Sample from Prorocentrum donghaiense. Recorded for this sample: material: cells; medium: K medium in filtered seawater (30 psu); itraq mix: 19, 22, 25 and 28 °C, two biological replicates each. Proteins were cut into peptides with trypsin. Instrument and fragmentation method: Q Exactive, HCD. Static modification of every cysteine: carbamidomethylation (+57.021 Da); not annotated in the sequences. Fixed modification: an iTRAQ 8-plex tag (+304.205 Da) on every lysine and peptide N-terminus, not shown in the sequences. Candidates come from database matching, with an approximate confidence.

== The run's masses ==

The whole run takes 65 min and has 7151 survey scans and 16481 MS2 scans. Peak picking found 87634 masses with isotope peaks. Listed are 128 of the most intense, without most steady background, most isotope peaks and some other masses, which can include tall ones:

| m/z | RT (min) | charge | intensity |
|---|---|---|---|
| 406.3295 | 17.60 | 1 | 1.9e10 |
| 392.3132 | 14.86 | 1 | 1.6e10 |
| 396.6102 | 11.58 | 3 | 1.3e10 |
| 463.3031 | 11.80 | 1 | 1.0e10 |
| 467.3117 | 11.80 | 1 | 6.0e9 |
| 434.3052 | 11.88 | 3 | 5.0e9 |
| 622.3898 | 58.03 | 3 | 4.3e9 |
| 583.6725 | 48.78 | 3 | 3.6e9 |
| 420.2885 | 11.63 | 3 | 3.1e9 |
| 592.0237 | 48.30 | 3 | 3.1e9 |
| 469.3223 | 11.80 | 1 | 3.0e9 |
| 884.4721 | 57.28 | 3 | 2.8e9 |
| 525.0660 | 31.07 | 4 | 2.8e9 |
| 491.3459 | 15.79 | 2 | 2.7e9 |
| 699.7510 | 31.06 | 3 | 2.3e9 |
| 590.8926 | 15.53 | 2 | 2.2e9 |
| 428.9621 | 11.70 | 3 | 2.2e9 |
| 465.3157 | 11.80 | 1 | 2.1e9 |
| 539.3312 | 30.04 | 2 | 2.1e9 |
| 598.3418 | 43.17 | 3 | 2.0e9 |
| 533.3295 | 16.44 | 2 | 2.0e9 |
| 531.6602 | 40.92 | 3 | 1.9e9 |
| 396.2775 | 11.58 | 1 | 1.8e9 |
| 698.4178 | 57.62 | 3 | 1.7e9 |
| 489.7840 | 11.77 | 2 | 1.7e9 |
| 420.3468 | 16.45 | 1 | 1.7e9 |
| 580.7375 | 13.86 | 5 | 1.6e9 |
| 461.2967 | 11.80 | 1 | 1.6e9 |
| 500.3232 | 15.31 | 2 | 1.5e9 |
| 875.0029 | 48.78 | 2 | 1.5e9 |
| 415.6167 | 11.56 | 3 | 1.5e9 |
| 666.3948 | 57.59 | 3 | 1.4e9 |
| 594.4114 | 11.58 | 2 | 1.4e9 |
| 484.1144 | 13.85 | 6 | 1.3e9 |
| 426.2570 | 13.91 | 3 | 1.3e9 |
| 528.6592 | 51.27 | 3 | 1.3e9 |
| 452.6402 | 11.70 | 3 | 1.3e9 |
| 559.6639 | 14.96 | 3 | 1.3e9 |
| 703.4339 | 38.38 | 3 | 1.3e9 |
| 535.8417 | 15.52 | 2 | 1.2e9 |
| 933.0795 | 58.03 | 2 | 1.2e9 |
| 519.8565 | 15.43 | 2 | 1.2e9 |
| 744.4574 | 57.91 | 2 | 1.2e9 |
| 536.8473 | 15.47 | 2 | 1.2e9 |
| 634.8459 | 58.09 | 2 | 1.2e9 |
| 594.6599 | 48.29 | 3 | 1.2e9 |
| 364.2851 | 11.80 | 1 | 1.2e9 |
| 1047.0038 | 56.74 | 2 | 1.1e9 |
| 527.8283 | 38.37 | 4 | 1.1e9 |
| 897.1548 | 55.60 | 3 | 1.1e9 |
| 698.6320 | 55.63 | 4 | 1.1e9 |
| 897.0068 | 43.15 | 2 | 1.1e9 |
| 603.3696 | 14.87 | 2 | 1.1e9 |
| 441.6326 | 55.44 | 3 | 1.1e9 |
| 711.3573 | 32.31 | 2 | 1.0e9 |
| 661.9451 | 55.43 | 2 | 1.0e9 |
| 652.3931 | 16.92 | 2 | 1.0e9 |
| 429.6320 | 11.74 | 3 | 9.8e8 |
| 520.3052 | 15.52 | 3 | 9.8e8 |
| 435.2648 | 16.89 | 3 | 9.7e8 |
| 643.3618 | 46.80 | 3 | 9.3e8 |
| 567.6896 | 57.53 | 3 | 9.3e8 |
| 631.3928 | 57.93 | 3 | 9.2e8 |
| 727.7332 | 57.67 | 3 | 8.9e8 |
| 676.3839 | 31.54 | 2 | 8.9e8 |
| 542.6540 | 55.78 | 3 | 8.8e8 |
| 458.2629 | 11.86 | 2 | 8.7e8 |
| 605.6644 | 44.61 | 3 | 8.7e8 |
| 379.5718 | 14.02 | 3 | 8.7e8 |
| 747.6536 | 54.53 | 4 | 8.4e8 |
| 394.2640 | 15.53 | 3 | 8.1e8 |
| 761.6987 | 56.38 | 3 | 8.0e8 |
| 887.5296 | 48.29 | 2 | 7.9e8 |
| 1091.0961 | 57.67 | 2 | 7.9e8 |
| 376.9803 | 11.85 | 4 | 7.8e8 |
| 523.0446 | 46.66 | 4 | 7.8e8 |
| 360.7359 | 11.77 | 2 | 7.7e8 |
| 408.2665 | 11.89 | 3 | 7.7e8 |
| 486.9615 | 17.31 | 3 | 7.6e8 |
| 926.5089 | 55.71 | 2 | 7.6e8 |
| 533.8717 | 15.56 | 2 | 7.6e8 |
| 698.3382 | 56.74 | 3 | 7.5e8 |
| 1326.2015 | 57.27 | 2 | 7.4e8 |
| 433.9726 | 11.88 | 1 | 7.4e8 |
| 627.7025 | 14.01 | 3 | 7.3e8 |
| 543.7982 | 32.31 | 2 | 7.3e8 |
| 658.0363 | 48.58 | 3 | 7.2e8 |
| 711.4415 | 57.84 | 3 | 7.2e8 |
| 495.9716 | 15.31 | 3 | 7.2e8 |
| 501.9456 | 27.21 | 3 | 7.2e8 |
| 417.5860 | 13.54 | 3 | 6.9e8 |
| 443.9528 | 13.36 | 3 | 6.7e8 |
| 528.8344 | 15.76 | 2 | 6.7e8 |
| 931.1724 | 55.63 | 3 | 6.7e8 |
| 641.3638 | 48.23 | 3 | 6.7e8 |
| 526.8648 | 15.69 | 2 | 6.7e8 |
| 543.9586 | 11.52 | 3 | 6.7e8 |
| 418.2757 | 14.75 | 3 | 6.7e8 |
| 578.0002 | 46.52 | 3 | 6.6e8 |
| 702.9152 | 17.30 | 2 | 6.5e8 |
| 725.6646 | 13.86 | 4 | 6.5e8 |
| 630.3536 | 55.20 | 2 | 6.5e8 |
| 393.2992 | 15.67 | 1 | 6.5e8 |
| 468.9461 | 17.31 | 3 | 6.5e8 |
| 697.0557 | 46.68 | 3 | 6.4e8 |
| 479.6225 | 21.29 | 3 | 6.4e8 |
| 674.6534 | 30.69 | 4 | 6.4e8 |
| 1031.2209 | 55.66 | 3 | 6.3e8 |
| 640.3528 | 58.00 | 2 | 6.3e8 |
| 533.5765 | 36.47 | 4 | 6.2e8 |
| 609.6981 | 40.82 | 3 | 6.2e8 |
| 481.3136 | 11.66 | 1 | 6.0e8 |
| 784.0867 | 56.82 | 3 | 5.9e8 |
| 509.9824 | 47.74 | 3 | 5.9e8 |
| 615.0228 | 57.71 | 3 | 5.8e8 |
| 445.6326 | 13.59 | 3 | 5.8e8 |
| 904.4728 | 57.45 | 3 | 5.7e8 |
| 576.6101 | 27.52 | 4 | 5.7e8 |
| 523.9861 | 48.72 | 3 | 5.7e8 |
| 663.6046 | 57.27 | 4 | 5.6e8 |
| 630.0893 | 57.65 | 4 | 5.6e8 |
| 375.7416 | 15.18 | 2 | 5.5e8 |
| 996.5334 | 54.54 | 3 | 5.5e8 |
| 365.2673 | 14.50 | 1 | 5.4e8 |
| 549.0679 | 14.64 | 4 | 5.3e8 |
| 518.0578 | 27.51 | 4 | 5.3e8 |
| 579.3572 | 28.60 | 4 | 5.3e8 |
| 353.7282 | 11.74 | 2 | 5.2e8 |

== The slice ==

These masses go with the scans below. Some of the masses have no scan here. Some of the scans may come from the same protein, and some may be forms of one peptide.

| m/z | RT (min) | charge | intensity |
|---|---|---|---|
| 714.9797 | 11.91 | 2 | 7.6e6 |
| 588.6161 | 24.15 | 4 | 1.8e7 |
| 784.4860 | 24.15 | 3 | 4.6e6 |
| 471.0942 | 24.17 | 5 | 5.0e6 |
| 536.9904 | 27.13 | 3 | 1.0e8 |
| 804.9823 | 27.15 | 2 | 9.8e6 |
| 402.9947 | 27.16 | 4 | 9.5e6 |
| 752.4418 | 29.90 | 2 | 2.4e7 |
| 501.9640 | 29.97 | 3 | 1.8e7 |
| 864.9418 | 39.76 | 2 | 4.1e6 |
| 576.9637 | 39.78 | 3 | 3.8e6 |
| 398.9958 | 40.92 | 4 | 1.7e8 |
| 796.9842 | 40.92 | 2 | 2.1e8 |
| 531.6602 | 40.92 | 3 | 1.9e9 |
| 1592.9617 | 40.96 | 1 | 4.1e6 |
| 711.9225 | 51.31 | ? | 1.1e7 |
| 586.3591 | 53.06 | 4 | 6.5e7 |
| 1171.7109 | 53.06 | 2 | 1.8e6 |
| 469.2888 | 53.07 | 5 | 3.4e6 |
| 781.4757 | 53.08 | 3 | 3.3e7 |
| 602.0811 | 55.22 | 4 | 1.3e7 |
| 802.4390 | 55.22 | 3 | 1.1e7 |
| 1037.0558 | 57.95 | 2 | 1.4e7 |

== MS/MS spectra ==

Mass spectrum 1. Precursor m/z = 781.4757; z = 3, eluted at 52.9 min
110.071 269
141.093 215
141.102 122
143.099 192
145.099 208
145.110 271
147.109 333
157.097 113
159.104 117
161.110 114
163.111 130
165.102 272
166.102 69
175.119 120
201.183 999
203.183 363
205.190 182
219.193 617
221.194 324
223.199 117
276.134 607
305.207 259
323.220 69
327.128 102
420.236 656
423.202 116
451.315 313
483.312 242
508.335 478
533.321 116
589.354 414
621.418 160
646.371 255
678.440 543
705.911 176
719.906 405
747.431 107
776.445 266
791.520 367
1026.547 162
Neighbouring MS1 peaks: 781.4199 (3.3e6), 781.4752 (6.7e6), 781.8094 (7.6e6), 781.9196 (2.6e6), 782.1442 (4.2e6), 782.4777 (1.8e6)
Interpretation: DIKPDNFLIGLGK, very high, 99%
From: Casein kinase I (PCOR1329_LOCUS20076, A0ABN9RI83, Prorocentrum cordatum)
Peak assignments:
110.071 269 ?
141.093 215 ?
141.102 122 ?
143.099 192 ?
145.099 208 ?
145.110 271 ?
147.109 333 ?
157.097 113 ?
159.104 117 ?
161.110 114 ?
163.111 130 ?
165.102 272 ?
166.102 69 ?
175.119 120 ?
201.183 999 ?
203.183 363 ?
205.190 182 ?
219.193 617 ?
221.194 324 ?
223.199 117 ?
276.134 607 ?
305.207 259 tag ion
323.220 69 ?
327.128 102 internal PDN
420.236 656 b(1)
423.202 116 ?
451.315 313 y(1)
483.312 242 b(3)++
508.335 478 y(2)
533.321 116 b(2)
589.354 414 b(5)++
621.418 160 y(3)
646.371 255 b(6)++
678.440 543 y(4)
705.911 176 ?
719.906 405 b(7)++
747.431 107 ?
776.445 266 b(8)++
791.520 367 y(5)
1026.547 162 ?

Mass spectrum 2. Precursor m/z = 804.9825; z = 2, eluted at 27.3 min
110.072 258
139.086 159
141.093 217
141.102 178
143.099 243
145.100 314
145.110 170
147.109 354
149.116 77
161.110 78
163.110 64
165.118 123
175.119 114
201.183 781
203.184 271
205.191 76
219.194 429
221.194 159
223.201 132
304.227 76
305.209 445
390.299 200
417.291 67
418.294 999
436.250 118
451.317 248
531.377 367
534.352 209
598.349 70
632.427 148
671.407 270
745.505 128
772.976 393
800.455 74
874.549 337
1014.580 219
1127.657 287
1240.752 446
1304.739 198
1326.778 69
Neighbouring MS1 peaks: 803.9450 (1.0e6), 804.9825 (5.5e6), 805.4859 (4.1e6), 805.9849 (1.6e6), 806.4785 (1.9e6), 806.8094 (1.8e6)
Interpretation: IITLEHM[Oxidation]K, very high, 99%
From: Adenosylhomocysteinase (PCOR1329_LOCUS9639, A0ABN9Q852, Prorocentrum cordatum)
Peak assignments:
110.072 258 immonium H
139.086 159 ?
141.093 217 ?
141.102 178 ?
143.099 243 ?
145.100 314 ?
145.110 170 ?
147.109 354 ?
149.116 77 ?
161.110 78 ?
163.110 64 ?
165.118 123 ?
175.119 114 ?
201.183 781 ?
203.184 271 ?
205.191 76 ?
219.194 429 ?
221.194 159 ?
223.201 132 ?
304.227 76 ?
305.209 445 tag ion
390.299 200 a(1)
417.291 67 ?
418.294 999 b(1)
436.250 118 ?
451.317 248 y(1)
531.377 367 b(2)
534.352 209 y(2)-CH4SO
598.349 70 y(2)
632.427 148 b(3)
671.407 270 y(3)-CH4SO
745.505 128 b(4)
772.976 393 parent-CH4SO++
800.455 74 y(4)-CH4SO
874.549 337 b(5)
1014.580 219 y(6)-CH4SO
1127.657 287 y(7)-CH4SO
1240.752 446 ?
1304.739 198 ?
1326.778 69 ?

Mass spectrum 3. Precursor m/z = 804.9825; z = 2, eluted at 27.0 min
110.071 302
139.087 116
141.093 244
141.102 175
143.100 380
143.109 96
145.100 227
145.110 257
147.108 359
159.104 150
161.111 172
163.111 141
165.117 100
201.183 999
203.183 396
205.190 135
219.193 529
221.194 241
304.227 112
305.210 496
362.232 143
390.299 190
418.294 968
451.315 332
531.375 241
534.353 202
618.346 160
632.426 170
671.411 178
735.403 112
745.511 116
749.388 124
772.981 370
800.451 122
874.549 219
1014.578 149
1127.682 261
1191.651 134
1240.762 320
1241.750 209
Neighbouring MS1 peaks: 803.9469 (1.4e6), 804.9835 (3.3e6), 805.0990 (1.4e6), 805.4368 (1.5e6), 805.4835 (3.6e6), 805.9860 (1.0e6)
The same precursor as scan 2 and at about the same time. Recurring here: scan 2's b(1), b(2), b(3), b(4), b(5) and y(1).
Interpretation: IITLEHM[Oxidation]K, very high, 99%
From: Adenosylhomocysteinase (PCOR1329_LOCUS9639, A0ABN9Q852, Prorocentrum cordatum)
Peak assignments:
110.071 302 immonium H
139.087 116 ?
141.093 244 ?
141.102 175 ?
143.100 380 ?
143.109 96 ?
145.100 227 ?
145.110 257 ?
147.108 359 ?
159.104 150 ?
161.111 172 ?
163.111 141 ?
165.117 100 ?
201.183 999 ?
203.183 396 ?
205.190 135 ?
219.193 529 ?
221.194 241 ?
304.227 112 ?
305.210 496 tag ion
362.232 143 ?
390.299 190 a(1)
418.294 968 b(1)
451.315 332 y(1)
531.375 241 b(2)
534.353 202 y(2)-CH4SO
618.346 160 ?
632.426 170 b(3)
671.411 178 y(3)-CH4SO
735.403 112 y(3)
745.511 116 b(4)
749.388 124 ?
772.981 370 parent-CH4SO++
800.451 122 y(4)-CH4SO
874.549 219 b(5)
1014.578 149 y(6)-CH4SO
1127.682 261 ?
1191.651 134 y(7)
1240.762 320 ?
1241.750 209 ?

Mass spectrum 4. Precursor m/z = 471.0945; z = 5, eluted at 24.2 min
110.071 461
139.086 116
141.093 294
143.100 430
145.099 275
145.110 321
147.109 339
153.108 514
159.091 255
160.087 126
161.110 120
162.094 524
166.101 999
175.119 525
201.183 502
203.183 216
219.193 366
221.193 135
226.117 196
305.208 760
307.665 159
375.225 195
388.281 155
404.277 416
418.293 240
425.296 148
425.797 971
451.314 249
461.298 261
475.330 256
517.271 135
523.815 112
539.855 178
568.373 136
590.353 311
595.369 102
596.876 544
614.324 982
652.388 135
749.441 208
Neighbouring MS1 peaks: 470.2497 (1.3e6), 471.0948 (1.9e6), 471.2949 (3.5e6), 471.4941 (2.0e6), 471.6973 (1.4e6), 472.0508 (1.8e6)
Interpretation: IKVENIKPQVDR, very high, 99%
From: Adenosylhomocysteinase (PCOR1329_LOCUS9639, A0ABN9Q852, Prorocentrum cordatum)
Peak assignments:
110.071 461 ?
139.086 116 ?
141.093 294 ?
143.100 430 ?
145.099 275 ?
145.110 321 ?
147.109 339 ?
153.108 514 ?
159.091 255 ?
160.087 126 ?
161.110 120 ?
162.094 524 ?
166.101 999 ?
175.119 525 y(1)
201.183 502 ?
203.183 216 ?
219.193 366 ?
221.193 135 ?
226.117 196 ?
305.208 760 ?
307.665 159 y(5)++
375.225 195 ?
388.281 155 ?
404.277 416 ?
418.293 240 b(1)
425.296 148 ?
425.797 971 b(2)++
451.314 249 ?
461.298 261 ?
475.330 256 b(3)++
517.271 135 y(4)
523.815 112 y(6)++
539.855 178 b(4)++
568.373 136 ?
590.353 311 ?
595.369 102 ?
596.876 544 b(5)++
614.324 982 y(5)
652.388 135 ?
749.441 208 ?

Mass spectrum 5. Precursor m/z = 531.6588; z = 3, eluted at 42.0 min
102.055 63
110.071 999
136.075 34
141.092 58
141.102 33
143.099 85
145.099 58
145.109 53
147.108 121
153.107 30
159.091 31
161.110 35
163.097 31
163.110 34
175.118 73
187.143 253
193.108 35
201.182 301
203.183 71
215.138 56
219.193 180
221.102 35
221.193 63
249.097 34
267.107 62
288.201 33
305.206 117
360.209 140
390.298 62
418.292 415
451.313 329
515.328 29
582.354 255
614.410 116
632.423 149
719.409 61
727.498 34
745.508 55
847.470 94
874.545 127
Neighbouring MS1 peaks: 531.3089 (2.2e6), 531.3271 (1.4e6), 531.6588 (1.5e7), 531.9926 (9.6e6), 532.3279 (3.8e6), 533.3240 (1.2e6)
Compared with scan 2, this peptide measures about 16.00 Da lighter. Shared peaks include that scan's b(1), b(3), b(4), b(5) and y(1). Shifted by that mass: that scan's y(2) to 582.354.
Interpretation: IITLEHMK, very high, 99%
From: Adenosylhomocysteinase (PCOR1329_LOCUS9639, A0ABN9Q852, Prorocentrum cordatum)
Peak assignments:
102.055 63 immonium E
110.071 999 immonium H
136.075 34 ?
141.092 58 ?
141.102 33 ?
143.099 85 ?
145.099 58 ?
145.109 53 ?
147.108 121 ?
153.107 30 ?
159.091 31 ?
161.110 35 ?
163.097 31 ?
163.110 34 ?
175.118 73 ?
187.143 253 internal IT-CO
193.108 35 ?
201.182 301 ?
203.183 71 ?
215.138 56 internal IT
219.193 180 ?
221.102 35 ?
221.193 63 ?
249.097 34 internal EH-H2O
267.107 62 internal EH
288.201 33 ?
305.206 117 ?
360.209 140 y(3)++
390.298 62 a(1)
418.292 415 b(1)
451.313 329 y(1)
515.328 29 ?
582.354 255 y(2)
614.410 116 b(3)-H2O
632.423 149 b(3)
719.409 61 y(3)
727.498 34 b(4)-H2O
745.508 55 b(4)
847.470 94 ?
874.545 127 b(5)

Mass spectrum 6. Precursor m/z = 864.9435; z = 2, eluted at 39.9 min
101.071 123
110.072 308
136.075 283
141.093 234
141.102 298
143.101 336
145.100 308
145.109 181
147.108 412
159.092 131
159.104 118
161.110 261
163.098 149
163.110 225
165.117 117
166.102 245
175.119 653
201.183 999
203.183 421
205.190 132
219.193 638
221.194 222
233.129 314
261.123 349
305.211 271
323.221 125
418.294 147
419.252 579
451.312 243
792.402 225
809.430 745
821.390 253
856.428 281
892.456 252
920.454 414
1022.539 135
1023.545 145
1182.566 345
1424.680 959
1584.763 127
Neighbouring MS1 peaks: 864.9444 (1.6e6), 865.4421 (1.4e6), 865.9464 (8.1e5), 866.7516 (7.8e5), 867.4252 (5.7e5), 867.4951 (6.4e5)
Interpretation: NQCGGVPYLFNR, very high, 99%
From: Uncharacterized protein (PCOR1329_LOCUS60406, A0ABN9VUB9, Prorocentrum cordatum)
Peak assignments:
101.071 123 immonium Q
110.072 308 ?
136.075 283 immonium Y
141.093 234 ?
141.102 298 ?
143.101 336 ?
145.100 308 ?
145.109 181 ?
147.108 412 ?
159.092 131 ?
159.104 118 ?
161.110 261 ?
163.098 149 ?
163.110 225 ?
165.117 117 ?
166.102 245 ?
175.119 653 y(1)
201.183 999 ?
203.183 421 ?
205.190 132 ?
219.193 638 ?
221.194 222 ?
233.129 314 ?
261.123 349 ?
305.211 271 tag ion
323.221 125 ?
418.294 147 ?
419.252 579 b(1)
451.312 243 ?
792.402 225 y(6)-NH3
809.430 745 y(6)
821.390 253 b(5)
856.428 281 parent-NH3++
892.456 252 a(6)
920.454 414 b(6)
1022.539 135 y(9)
1023.545 145 y(9) 13C
1182.566 345 y(10)
1424.680 959 ?
1584.763 127 ?

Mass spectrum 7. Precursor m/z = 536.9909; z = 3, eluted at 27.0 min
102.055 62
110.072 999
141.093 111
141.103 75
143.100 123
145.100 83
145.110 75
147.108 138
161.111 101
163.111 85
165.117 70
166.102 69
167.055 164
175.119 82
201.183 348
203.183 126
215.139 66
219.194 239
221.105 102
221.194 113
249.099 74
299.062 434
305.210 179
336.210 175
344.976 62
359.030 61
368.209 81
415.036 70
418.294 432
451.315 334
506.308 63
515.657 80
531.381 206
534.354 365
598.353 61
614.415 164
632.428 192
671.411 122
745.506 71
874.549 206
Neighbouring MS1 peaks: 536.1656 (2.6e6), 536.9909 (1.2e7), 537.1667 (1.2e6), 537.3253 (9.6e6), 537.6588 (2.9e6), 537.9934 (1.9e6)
The same neutral mass as scan 2, in a different charge state and at about the same time. Recurring here: scan 2's b(1), b(2), b(3), b(4), b(5), y(1) and y(2).
Interpretation: IITLEHM[Oxidation]K, very high, 99%
From: Adenosylhomocysteinase (PCOR1329_LOCUS9639, A0ABN9Q852, Prorocentrum cordatum)
Peak assignments:
102.055 62 immonium E
110.072 999 immonium H
141.093 111 ?
141.103 75 ?
143.100 123 ?
145.100 83 ?
145.110 75 ?
147.108 138 ?
161.111 101 ?
163.111 85 ?
165.117 70 ?
166.102 69 ?
167.055 164 ?
175.119 82 ?
201.183 348 ?
203.183 126 ?
215.139 66 internal IT
219.194 239 ?
221.105 102 ?
221.194 113 ?
249.099 74 ?
299.062 434 ?
305.210 179 tag ion
336.210 175 y(3)-CH4SO++
344.976 62 ?
359.030 61 ?
368.209 81 y(3)++
415.036 70 ?
418.294 432 b(1)
451.315 334 y(1)
506.308 63 b(6)++
515.657 80 parent-CH4SO+++
531.381 206 b(2)
534.354 365 y(2)-CH4SO
598.353 61 y(2)
614.415 164 b(3)-H2O
632.428 192 b(3)
671.411 122 y(3)-CH4SO
745.506 71 b(4)
874.549 206 b(5)

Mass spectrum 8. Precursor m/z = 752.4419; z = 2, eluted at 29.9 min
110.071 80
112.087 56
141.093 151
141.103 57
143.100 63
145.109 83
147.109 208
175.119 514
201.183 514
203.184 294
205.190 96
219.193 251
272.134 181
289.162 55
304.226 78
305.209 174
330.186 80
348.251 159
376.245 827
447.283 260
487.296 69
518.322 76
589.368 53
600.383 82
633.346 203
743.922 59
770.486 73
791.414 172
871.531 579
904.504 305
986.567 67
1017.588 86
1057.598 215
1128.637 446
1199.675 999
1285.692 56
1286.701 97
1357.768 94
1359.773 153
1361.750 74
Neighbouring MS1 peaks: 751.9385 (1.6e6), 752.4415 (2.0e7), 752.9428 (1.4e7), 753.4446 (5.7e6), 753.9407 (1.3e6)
Interpretation: AAADTGLIVVNR, very high, 99%
From: magnesium chelatase (PCOR1329_LOCUS8858, A0ABN9QC66, Prorocentrum cordatum)
Peak assignments:
110.071 80 ?
112.087 56 immonium R-NH3
141.093 151 ?
141.103 57 ?
143.100 63 ?
145.109 83 ?
147.109 208 ?
175.119 514 y(1)
201.183 514 ?
203.184 294 ?
205.190 96 ?
219.193 251 ?
272.134 181 y(2)-NH3
289.162 55 y(2)
304.226 78 ?
305.209 174 ?
330.186 80 ?
348.251 159 a(1)
376.245 827 b(1)
447.283 260 b(2)
487.296 69 y(4)
518.322 76 b(3)
589.368 53 ?
600.383 82 y(5)
633.346 203 b(4)
743.922 59 parent-NH3++
770.486 73 y(7)
791.414 172 b(6)
871.531 579 y(8)
904.504 305 b(7)
986.567 67 y(9)
1017.588 86 b(8)
1057.598 215 y(10)
1128.637 446 y(11)
1199.675 999 ?
1285.692 56 ?
1286.701 97 ?
1357.768 94 ?
1359.773 153 ?
1361.750 74 ?

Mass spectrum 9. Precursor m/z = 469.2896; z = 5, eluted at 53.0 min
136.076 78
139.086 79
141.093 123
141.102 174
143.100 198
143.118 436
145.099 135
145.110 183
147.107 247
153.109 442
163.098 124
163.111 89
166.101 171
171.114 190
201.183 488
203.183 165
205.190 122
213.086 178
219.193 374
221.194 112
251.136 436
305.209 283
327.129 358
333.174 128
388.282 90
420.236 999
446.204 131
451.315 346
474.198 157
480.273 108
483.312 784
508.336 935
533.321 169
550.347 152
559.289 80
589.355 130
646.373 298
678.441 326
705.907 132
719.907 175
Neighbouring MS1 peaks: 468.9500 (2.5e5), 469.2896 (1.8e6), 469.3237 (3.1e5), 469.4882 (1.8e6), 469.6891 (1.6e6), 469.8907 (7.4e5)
Same neutral mass as scan 1, in a different charge state and at about the same time. The peaks in common include scan 1's b(2), b(3)++, b(5)++, b(6)++, b(7)++, y(1), y(2) and y(4).
Interpretation: DIKPDNFLIGLGK, very high, 99%
From: Casein kinase I (PCOR1329_LOCUS20076, A0ABN9RI83, Prorocentrum cordatum)
Peak assignments:
136.076 78 ?
139.086 79 ?
141.093 123 ?
141.102 174 ?
143.100 198 ?
143.118 436 internal IG-CO
145.099 135 ?
145.110 183 ?
147.107 247 ?
153.109 442 ?
163.098 124 ?
163.111 89 ?
166.101 171 ?
171.114 190 internal IG
201.183 488 ?
203.183 165 ?
205.190 122 ?
213.086 178 internal PD
219.193 374 ?
221.194 112 ?
251.136 436 ?
305.209 283 tag ion
327.129 358 internal PDN
333.174 128 ?
388.282 90 ?
420.236 999 b(1)
446.204 131 ?
451.315 346 y(1)
474.198 157 internal PDNF
480.273 108 ?
483.312 784 b(3)++
508.336 935 y(2)
533.321 169 b(2)
550.347 152 ?
559.289 80 ?
589.355 130 b(5)++
646.373 298 b(6)++
678.441 326 y(4)
705.907 132 ?
719.907 175 b(7)++

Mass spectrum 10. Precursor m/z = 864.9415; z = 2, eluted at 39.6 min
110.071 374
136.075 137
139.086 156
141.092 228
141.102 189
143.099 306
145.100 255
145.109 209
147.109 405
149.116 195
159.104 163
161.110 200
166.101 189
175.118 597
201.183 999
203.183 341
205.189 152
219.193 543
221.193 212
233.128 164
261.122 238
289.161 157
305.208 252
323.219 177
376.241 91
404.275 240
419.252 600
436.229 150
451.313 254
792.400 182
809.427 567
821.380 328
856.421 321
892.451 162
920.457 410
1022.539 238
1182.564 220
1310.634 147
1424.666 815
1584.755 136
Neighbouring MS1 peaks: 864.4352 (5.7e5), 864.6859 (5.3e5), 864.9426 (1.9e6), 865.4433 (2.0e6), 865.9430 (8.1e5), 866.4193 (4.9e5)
Same precursor as scan 6 and at about the same time. The peaks in common include scan 6's b(1), b(5), b(6), y(1), y(6), y(9) and y(10).
Interpretation: NQCGGVPYLFNR, very high, 99%
From: Uncharacterized protein (PCOR1329_LOCUS60406, A0ABN9VUB9, Prorocentrum cordatum)
Peak assignments:
110.071 374 ?
136.075 137 immonium Y
139.086 156 ?
141.092 228 ?
141.102 189 ?
143.099 306 ?
145.100 255 ?
145.109 209 ?
147.109 405 ?
149.116 195 ?
159.104 163 ?
161.110 200 ?
166.101 189 ?
175.118 597 y(1)
201.183 999 ?
203.183 341 ?
205.189 152 ?
219.193 543 ?
221.193 212 ?
233.128 164 ?
261.122 238 ?
289.161 157 y(2)
305.208 252 ?
323.219 177 ?
376.241 91 ?
404.275 240 ?
419.252 600 b(1)
436.229 150 y(3)
451.313 254 ?
792.400 182 y(6)-NH3
809.427 567 y(6)
821.380 328 b(5)
856.421 321 parent-NH3++
892.451 162 ?
920.457 410 b(6)
1022.539 238 y(9)
1182.564 220 y(10)
1310.634 147 y(11)
1424.666 815 ?
1584.755 136 ?

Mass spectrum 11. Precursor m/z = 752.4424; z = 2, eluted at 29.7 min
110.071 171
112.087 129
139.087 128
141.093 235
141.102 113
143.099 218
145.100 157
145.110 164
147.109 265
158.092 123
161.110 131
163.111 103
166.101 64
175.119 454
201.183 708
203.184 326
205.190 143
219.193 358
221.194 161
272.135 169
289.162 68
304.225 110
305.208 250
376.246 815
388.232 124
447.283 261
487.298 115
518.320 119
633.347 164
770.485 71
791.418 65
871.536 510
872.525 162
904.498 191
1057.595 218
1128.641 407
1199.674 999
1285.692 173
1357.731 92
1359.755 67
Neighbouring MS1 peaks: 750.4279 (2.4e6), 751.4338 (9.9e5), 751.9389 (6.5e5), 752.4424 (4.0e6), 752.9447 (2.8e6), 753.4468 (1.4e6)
The same precursor as scan 8 and at about the same time. Shared peaks include that scan's b(7), y(1), y(2), y(4), y(7), y(8), y(10) and y(11).
Interpretation: AAADTGLIVVNR, very high, 99%
From: magnesium chelatase (PCOR1329_LOCUS8858, A0ABN9QC66, Prorocentrum cordatum)
Peak assignments:
110.071 171 ?
112.087 129 immonium R-NH3
139.087 128 ?
141.093 235 ?
141.102 113 ?
143.099 218 ?
145.100 157 ?
145.110 164 ?
147.109 265 ?
158.092 123 y(1)-NH3
161.110 131 ?
163.111 103 ?
166.101 64 ?
175.119 454 y(1)
201.183 708 ?
203.184 326 ?
205.190 143 ?
219.193 358 ?
221.194 161 ?
272.135 169 y(2)-NH3
289.162 68 y(2)
304.225 110 ?
305.208 250 ?
376.246 815 b(1)
388.232 124 y(3)
447.283 261 b(2)
487.298 115 y(4)
518.320 119 b(3)
633.347 164 b(4)
770.485 71 y(7)
791.418 65 b(6)
871.536 510 y(8)
872.525 162 ?
904.498 191 b(7)
1057.595 218 y(10)
1128.641 407 y(11)
1199.674 999 ?
1285.692 173 ?
1357.731 92 ?
1359.755 67 ?

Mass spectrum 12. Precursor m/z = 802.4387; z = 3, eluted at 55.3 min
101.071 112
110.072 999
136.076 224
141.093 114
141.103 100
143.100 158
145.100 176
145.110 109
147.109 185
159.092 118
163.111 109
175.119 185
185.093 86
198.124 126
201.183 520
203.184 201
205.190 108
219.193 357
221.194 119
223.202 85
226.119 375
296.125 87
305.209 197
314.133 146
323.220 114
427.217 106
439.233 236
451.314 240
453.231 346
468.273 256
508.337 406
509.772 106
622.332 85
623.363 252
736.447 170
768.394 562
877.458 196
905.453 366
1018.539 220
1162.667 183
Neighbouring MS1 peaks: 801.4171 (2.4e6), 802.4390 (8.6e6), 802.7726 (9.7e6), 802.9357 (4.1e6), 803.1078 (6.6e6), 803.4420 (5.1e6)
Interpretation: YWNHLPQPSELLDGK, very high, 99%
From: Uncharacterized protein (PCOR1329_LOCUS56424, A0ABN9VDT8, Prorocentrum cordatum)
Peak assignments:
101.071 112 immonium Q
110.072 999 immonium H
136.076 224 immonium Y
141.093 114 ?
141.103 100 ?
143.100 158 ?
145.100 176 ?
145.110 109 ?
147.109 185 ?
159.092 118 immonium W
163.111 109 ?
175.119 185 ?
185.093 86 internal PS
198.124 126 internal PQ-CO
201.183 520 ?
203.184 201 ?
205.190 108 ?
219.193 357 ?
221.194 119 ?
223.202 85 ?
226.119 375 internal PQ
296.125 87 internal PSE-H2O
305.209 197 tag ion
314.133 146 internal PSE
323.220 114 ?
427.217 106 internal PSEL
439.233 236 ?
451.314 240 y(1)
453.231 346 b(4)++
468.273 256 b(1)
508.337 406 y(2)
509.772 106 b(5)++
622.332 85 b(7)++
623.363 252 y(3)
736.447 170 y(4)
768.394 562 b(3)
877.458 196 a(4)
905.453 366 b(4)
1018.539 220 b(5)
1162.667 183 y(8)

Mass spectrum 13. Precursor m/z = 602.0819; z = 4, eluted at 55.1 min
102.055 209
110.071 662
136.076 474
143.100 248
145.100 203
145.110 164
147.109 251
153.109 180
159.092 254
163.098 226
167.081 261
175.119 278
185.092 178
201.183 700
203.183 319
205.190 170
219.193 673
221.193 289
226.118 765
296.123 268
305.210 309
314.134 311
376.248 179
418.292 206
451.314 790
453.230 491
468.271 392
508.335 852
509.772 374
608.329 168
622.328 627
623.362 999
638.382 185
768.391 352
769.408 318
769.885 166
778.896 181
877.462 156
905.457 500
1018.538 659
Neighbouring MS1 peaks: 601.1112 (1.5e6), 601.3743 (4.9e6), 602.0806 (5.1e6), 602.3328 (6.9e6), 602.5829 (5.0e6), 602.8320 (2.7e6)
The same neutral mass as scan 12, in a different charge state and at about the same time. Shared peaks include that scan's b(4), b(4)++, b(5), b(5)++, b(7)++, y(1), y(2) and y(3).
Interpretation: YWNHLPQPSELLDGK, very high, 99%
From: Uncharacterized protein (PCOR1329_LOCUS56424, A0ABN9VDT8, Prorocentrum cordatum)
Peak assignments:
102.055 209 immonium E
110.071 662 immonium H
136.076 474 immonium Y
143.100 248 ?
145.100 203 ?
145.110 164 ?
147.109 251 ?
153.109 180 ?
159.092 254 immonium W
163.098 226 ?
167.081 261 internal PS-H2O
175.119 278 ?
185.092 178 internal PS
201.183 700 ?
203.183 319 ?
205.190 170 ?
219.193 673 ?
221.193 289 ?
226.118 765 internal PQ
296.123 268 internal PSE-H2O
305.210 309 tag ion
314.134 311 internal PSE
376.248 179 ?
418.292 206 ?
451.314 790 y(1)
453.230 491 b(4)++
468.271 392 b(1)
508.335 852 y(2)
509.772 374 b(5)++
608.329 168 ?
622.328 627 b(7)++
623.362 999 y(3)
638.382 185 ?
768.391 352 b(3)
769.408 318 ?
769.885 166 b(10)-H2O++
778.896 181 b(10)++
877.462 156 a(4)
905.457 500 b(4)
1018.538 659 b(5)

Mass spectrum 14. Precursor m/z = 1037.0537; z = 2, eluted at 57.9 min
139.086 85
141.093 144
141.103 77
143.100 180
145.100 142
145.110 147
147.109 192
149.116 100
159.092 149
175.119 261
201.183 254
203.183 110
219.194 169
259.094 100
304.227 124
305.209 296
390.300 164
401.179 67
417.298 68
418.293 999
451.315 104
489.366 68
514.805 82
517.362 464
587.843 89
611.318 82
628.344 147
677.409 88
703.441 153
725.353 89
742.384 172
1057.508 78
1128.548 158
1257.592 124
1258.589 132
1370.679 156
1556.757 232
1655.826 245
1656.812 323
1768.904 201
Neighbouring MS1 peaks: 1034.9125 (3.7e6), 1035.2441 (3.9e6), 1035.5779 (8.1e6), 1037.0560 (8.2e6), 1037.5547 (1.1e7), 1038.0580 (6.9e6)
Interpretation: IVWLEAWENPLNER, very high, 99%
From: Uncharacterized protein (PCOR1329_LOCUS60406, A0ABN9VUB9, Prorocentrum cordatum)
Peak assignments:
139.086 85 ?
141.093 144 ?
141.103 77 ?
143.100 180 ?
145.100 142 ?
145.110 147 ?
147.109 192 ?
149.116 100 ?
159.092 149 immonium W
175.119 261 y(1)
201.183 254 ?
203.183 110 ?
219.194 169 ?
259.094 100 ?
304.227 124 ?
305.209 296 ?
390.300 164 a(1)
401.179 67 y(3)-NH3
417.298 68 ?
418.293 999 b(1)
451.315 104 ?
489.366 68 a(2)
514.805 82 ?
517.362 464 b(2)
587.843 89 ?
611.318 82 y(5)-NH3
628.344 147 y(5)
677.409 88 ?
703.441 153 b(3)
725.353 89 y(6)-NH3
742.384 172 y(6)
1057.508 78 y(8)
1128.548 158 y(9)
1257.592 124 y(10)
1258.589 132 y(10) 13C
1370.679 156 y(11)
1556.757 232 y(12)
1655.826 245 y(13)
1656.812 323 ?
1768.904 201 ?

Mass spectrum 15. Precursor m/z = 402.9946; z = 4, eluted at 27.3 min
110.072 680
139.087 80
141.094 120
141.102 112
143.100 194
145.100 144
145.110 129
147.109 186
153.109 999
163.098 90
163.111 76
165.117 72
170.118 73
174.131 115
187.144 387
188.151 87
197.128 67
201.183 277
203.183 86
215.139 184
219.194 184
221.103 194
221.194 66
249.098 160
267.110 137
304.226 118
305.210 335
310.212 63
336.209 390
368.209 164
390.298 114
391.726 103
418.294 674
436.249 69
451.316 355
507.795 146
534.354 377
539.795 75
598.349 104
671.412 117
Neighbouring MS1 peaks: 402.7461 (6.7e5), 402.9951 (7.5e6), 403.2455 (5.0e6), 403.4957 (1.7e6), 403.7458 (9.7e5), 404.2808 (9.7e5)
The same neutral mass as scan 2, in a different charge state and at about the same time. Shared peaks include scan 2's b(1), y(1) and y(2).
Interpretation: IITLEHM[Oxidation]K, very high, 99%
From: Adenosylhomocysteinase (PCOR1329_LOCUS9639, A0ABN9Q852, Prorocentrum cordatum)
Peak assignments:
110.072 680 immonium H
139.087 80 ?
141.094 120 ?
141.102 112 ?
143.100 194 ?
145.100 144 ?
145.110 129 ?
147.109 186 ?
153.109 999 ?
163.098 90 ?
163.111 76 ?
165.117 72 ?
170.118 73 ?
174.131 115 ?
187.144 387 ?
188.151 87 ?
197.128 67 ?
201.183 277 ?
203.183 86 ?
215.139 184 ?
219.194 184 ?
221.103 194 ?
221.194 66 ?
249.098 160 ?
267.110 137 ?
304.226 118 ?
305.210 335 tag ion
310.212 63 ?
336.209 390 y(3)-CH4SO++
368.209 164 y(3)++
390.298 114 a(1)
391.726 103 ?
418.294 674 b(1)
436.249 69 ?
451.316 355 y(1)
507.795 146 y(6)-CH4SO++
534.354 377 y(2)-CH4SO
539.795 75 y(6)++
598.349 104 y(2)
671.412 117 y(3)-CH4SO

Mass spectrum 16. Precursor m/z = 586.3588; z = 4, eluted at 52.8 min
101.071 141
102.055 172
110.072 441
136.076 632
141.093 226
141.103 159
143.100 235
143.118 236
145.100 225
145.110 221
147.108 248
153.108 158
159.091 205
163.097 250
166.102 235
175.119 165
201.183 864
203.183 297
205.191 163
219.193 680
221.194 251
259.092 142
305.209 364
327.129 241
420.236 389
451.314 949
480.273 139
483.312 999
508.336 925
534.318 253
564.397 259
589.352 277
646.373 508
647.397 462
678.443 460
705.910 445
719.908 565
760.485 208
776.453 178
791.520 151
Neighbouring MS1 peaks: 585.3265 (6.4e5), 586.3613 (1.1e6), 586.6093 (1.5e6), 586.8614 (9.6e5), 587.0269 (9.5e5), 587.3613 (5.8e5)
The same neutral mass as scan 1, in a different charge state and at about the same time. Recurring here: that scan's b(5)++, b(6)++, b(7)++, b(8)++, y(1), y(2), y(4) and y(5).
Interpretation: DIKPDNFLIGLGK, very high, 99%
From: Casein kinase I (PCOR1329_LOCUS20076, A0ABN9RI83, Prorocentrum cordatum)
Peak assignments:
101.071 141 ?
102.055 172 ?
110.072 441 ?
136.076 632 ?
141.093 226 ?
141.103 159 ?
143.100 235 ?
143.118 236 ?
145.100 225 ?
145.110 221 ?
147.108 248 ?
153.108 158 ?
159.091 205 ?
163.097 250 ?
166.102 235 ?
175.119 165 ?
201.183 864 ?
203.183 297 ?
205.191 163 ?
219.193 680 ?
221.194 251 ?
259.092 142 ?
305.209 364 tag ion
327.129 241 internal PDN
420.236 389 b(1)
451.314 949 y(1)
480.273 139 ?
483.312 999 b(3)++
508.336 925 y(2)
534.318 253 ?
564.397 259 ?
589.352 277 b(5)++
646.373 508 b(6)++
647.397 462 ?
678.443 460 y(4)
705.910 445 ?
719.908 565 b(7)++
760.485 208 ?
776.453 178 b(8)++
791.520 151 y(5)

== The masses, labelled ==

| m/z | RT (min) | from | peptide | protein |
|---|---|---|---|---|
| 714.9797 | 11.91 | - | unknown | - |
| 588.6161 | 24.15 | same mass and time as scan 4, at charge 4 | IKVENIKPQVDR | Adenosylhomocysteinase (A0ABN9Q852) |
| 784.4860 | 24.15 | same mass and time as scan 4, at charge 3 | IKVENIKPQVDR | Adenosylhomocysteinase (A0ABN9Q852) |
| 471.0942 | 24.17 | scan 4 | IKVENIKPQVDR | Adenosylhomocysteinase (A0ABN9Q852) |
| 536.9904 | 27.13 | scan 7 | IITLEHM[Oxidation]K | Adenosylhomocysteinase (A0ABN9Q852) |
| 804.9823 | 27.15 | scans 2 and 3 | IITLEHM[Oxidation]K | Adenosylhomocysteinase (A0ABN9Q852) |
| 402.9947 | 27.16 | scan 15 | IITLEHM[Oxidation]K | Adenosylhomocysteinase (A0ABN9Q852) |
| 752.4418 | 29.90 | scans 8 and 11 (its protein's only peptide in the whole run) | AAADTGLIVVNR | magnesium chelatase (A0ABN9QC66) (rests on one peptide) |
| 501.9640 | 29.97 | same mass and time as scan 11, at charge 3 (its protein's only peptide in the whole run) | AAADTGLIVVNR | magnesium chelatase (A0ABN9QC66) (rests on one peptide) |
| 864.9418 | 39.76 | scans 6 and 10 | NQCGGVPYLFNR | Uncharacterized protein (A0ABN9VUB9) |
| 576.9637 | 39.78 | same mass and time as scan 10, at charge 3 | NQCGGVPYLFNR | Uncharacterized protein (A0ABN9VUB9) |
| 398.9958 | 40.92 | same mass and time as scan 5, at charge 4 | IITLEHMK | Adenosylhomocysteinase (A0ABN9Q852) |
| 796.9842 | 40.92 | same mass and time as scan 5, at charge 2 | IITLEHMK | Adenosylhomocysteinase (A0ABN9Q852) |
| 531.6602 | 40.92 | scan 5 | IITLEHMK | Adenosylhomocysteinase (A0ABN9Q852) |
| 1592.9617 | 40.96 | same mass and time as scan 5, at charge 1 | IITLEHMK | Adenosylhomocysteinase (A0ABN9Q852) |
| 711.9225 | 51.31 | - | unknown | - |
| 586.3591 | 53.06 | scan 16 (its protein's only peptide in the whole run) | DIKPDNFLIGLGK | Casein kinase I (A0ABN9RI83) (rests on one peptide) |
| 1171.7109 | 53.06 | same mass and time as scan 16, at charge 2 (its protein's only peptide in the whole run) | DIKPDNFLIGLGK | Casein kinase I (A0ABN9RI83) (rests on one peptide) |
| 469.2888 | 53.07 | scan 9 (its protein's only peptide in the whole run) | DIKPDNFLIGLGK | Casein kinase I (A0ABN9RI83) (rests on one peptide) |
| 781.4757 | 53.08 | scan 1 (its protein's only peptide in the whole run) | DIKPDNFLIGLGK | Casein kinase I (A0ABN9RI83) (rests on one peptide) |
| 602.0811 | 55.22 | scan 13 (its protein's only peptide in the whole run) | YWNHLPQPSELLDGK | Uncharacterized protein (A0ABN9VDT8) (rests on one peptide) |
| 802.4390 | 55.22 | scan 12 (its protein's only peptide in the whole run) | YWNHLPQPSELLDGK | Uncharacterized protein (A0ABN9VDT8) (rests on one peptide) |
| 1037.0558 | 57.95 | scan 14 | IVWLEAWENPLNER | Uncharacterized protein (A0ABN9VUB9) |

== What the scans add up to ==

- Scans 2, 3, 4, 5, 7 and 15: 2 peptides of Adenosylhomocysteinase (PCOR1329_LOCUS9639, A0ABN9Q852, Prorocentrum cordatum). These scans cover residues 321-328 and 357-368 of its 474 residues.
- Scans 6, 10 and 14: 2 peptides of Uncharacterized protein (PCOR1329_LOCUS60406, A0ABN9VUB9, Prorocentrum cordatum). These scans cover residues 66-79 and 88-99 of its 136 residues.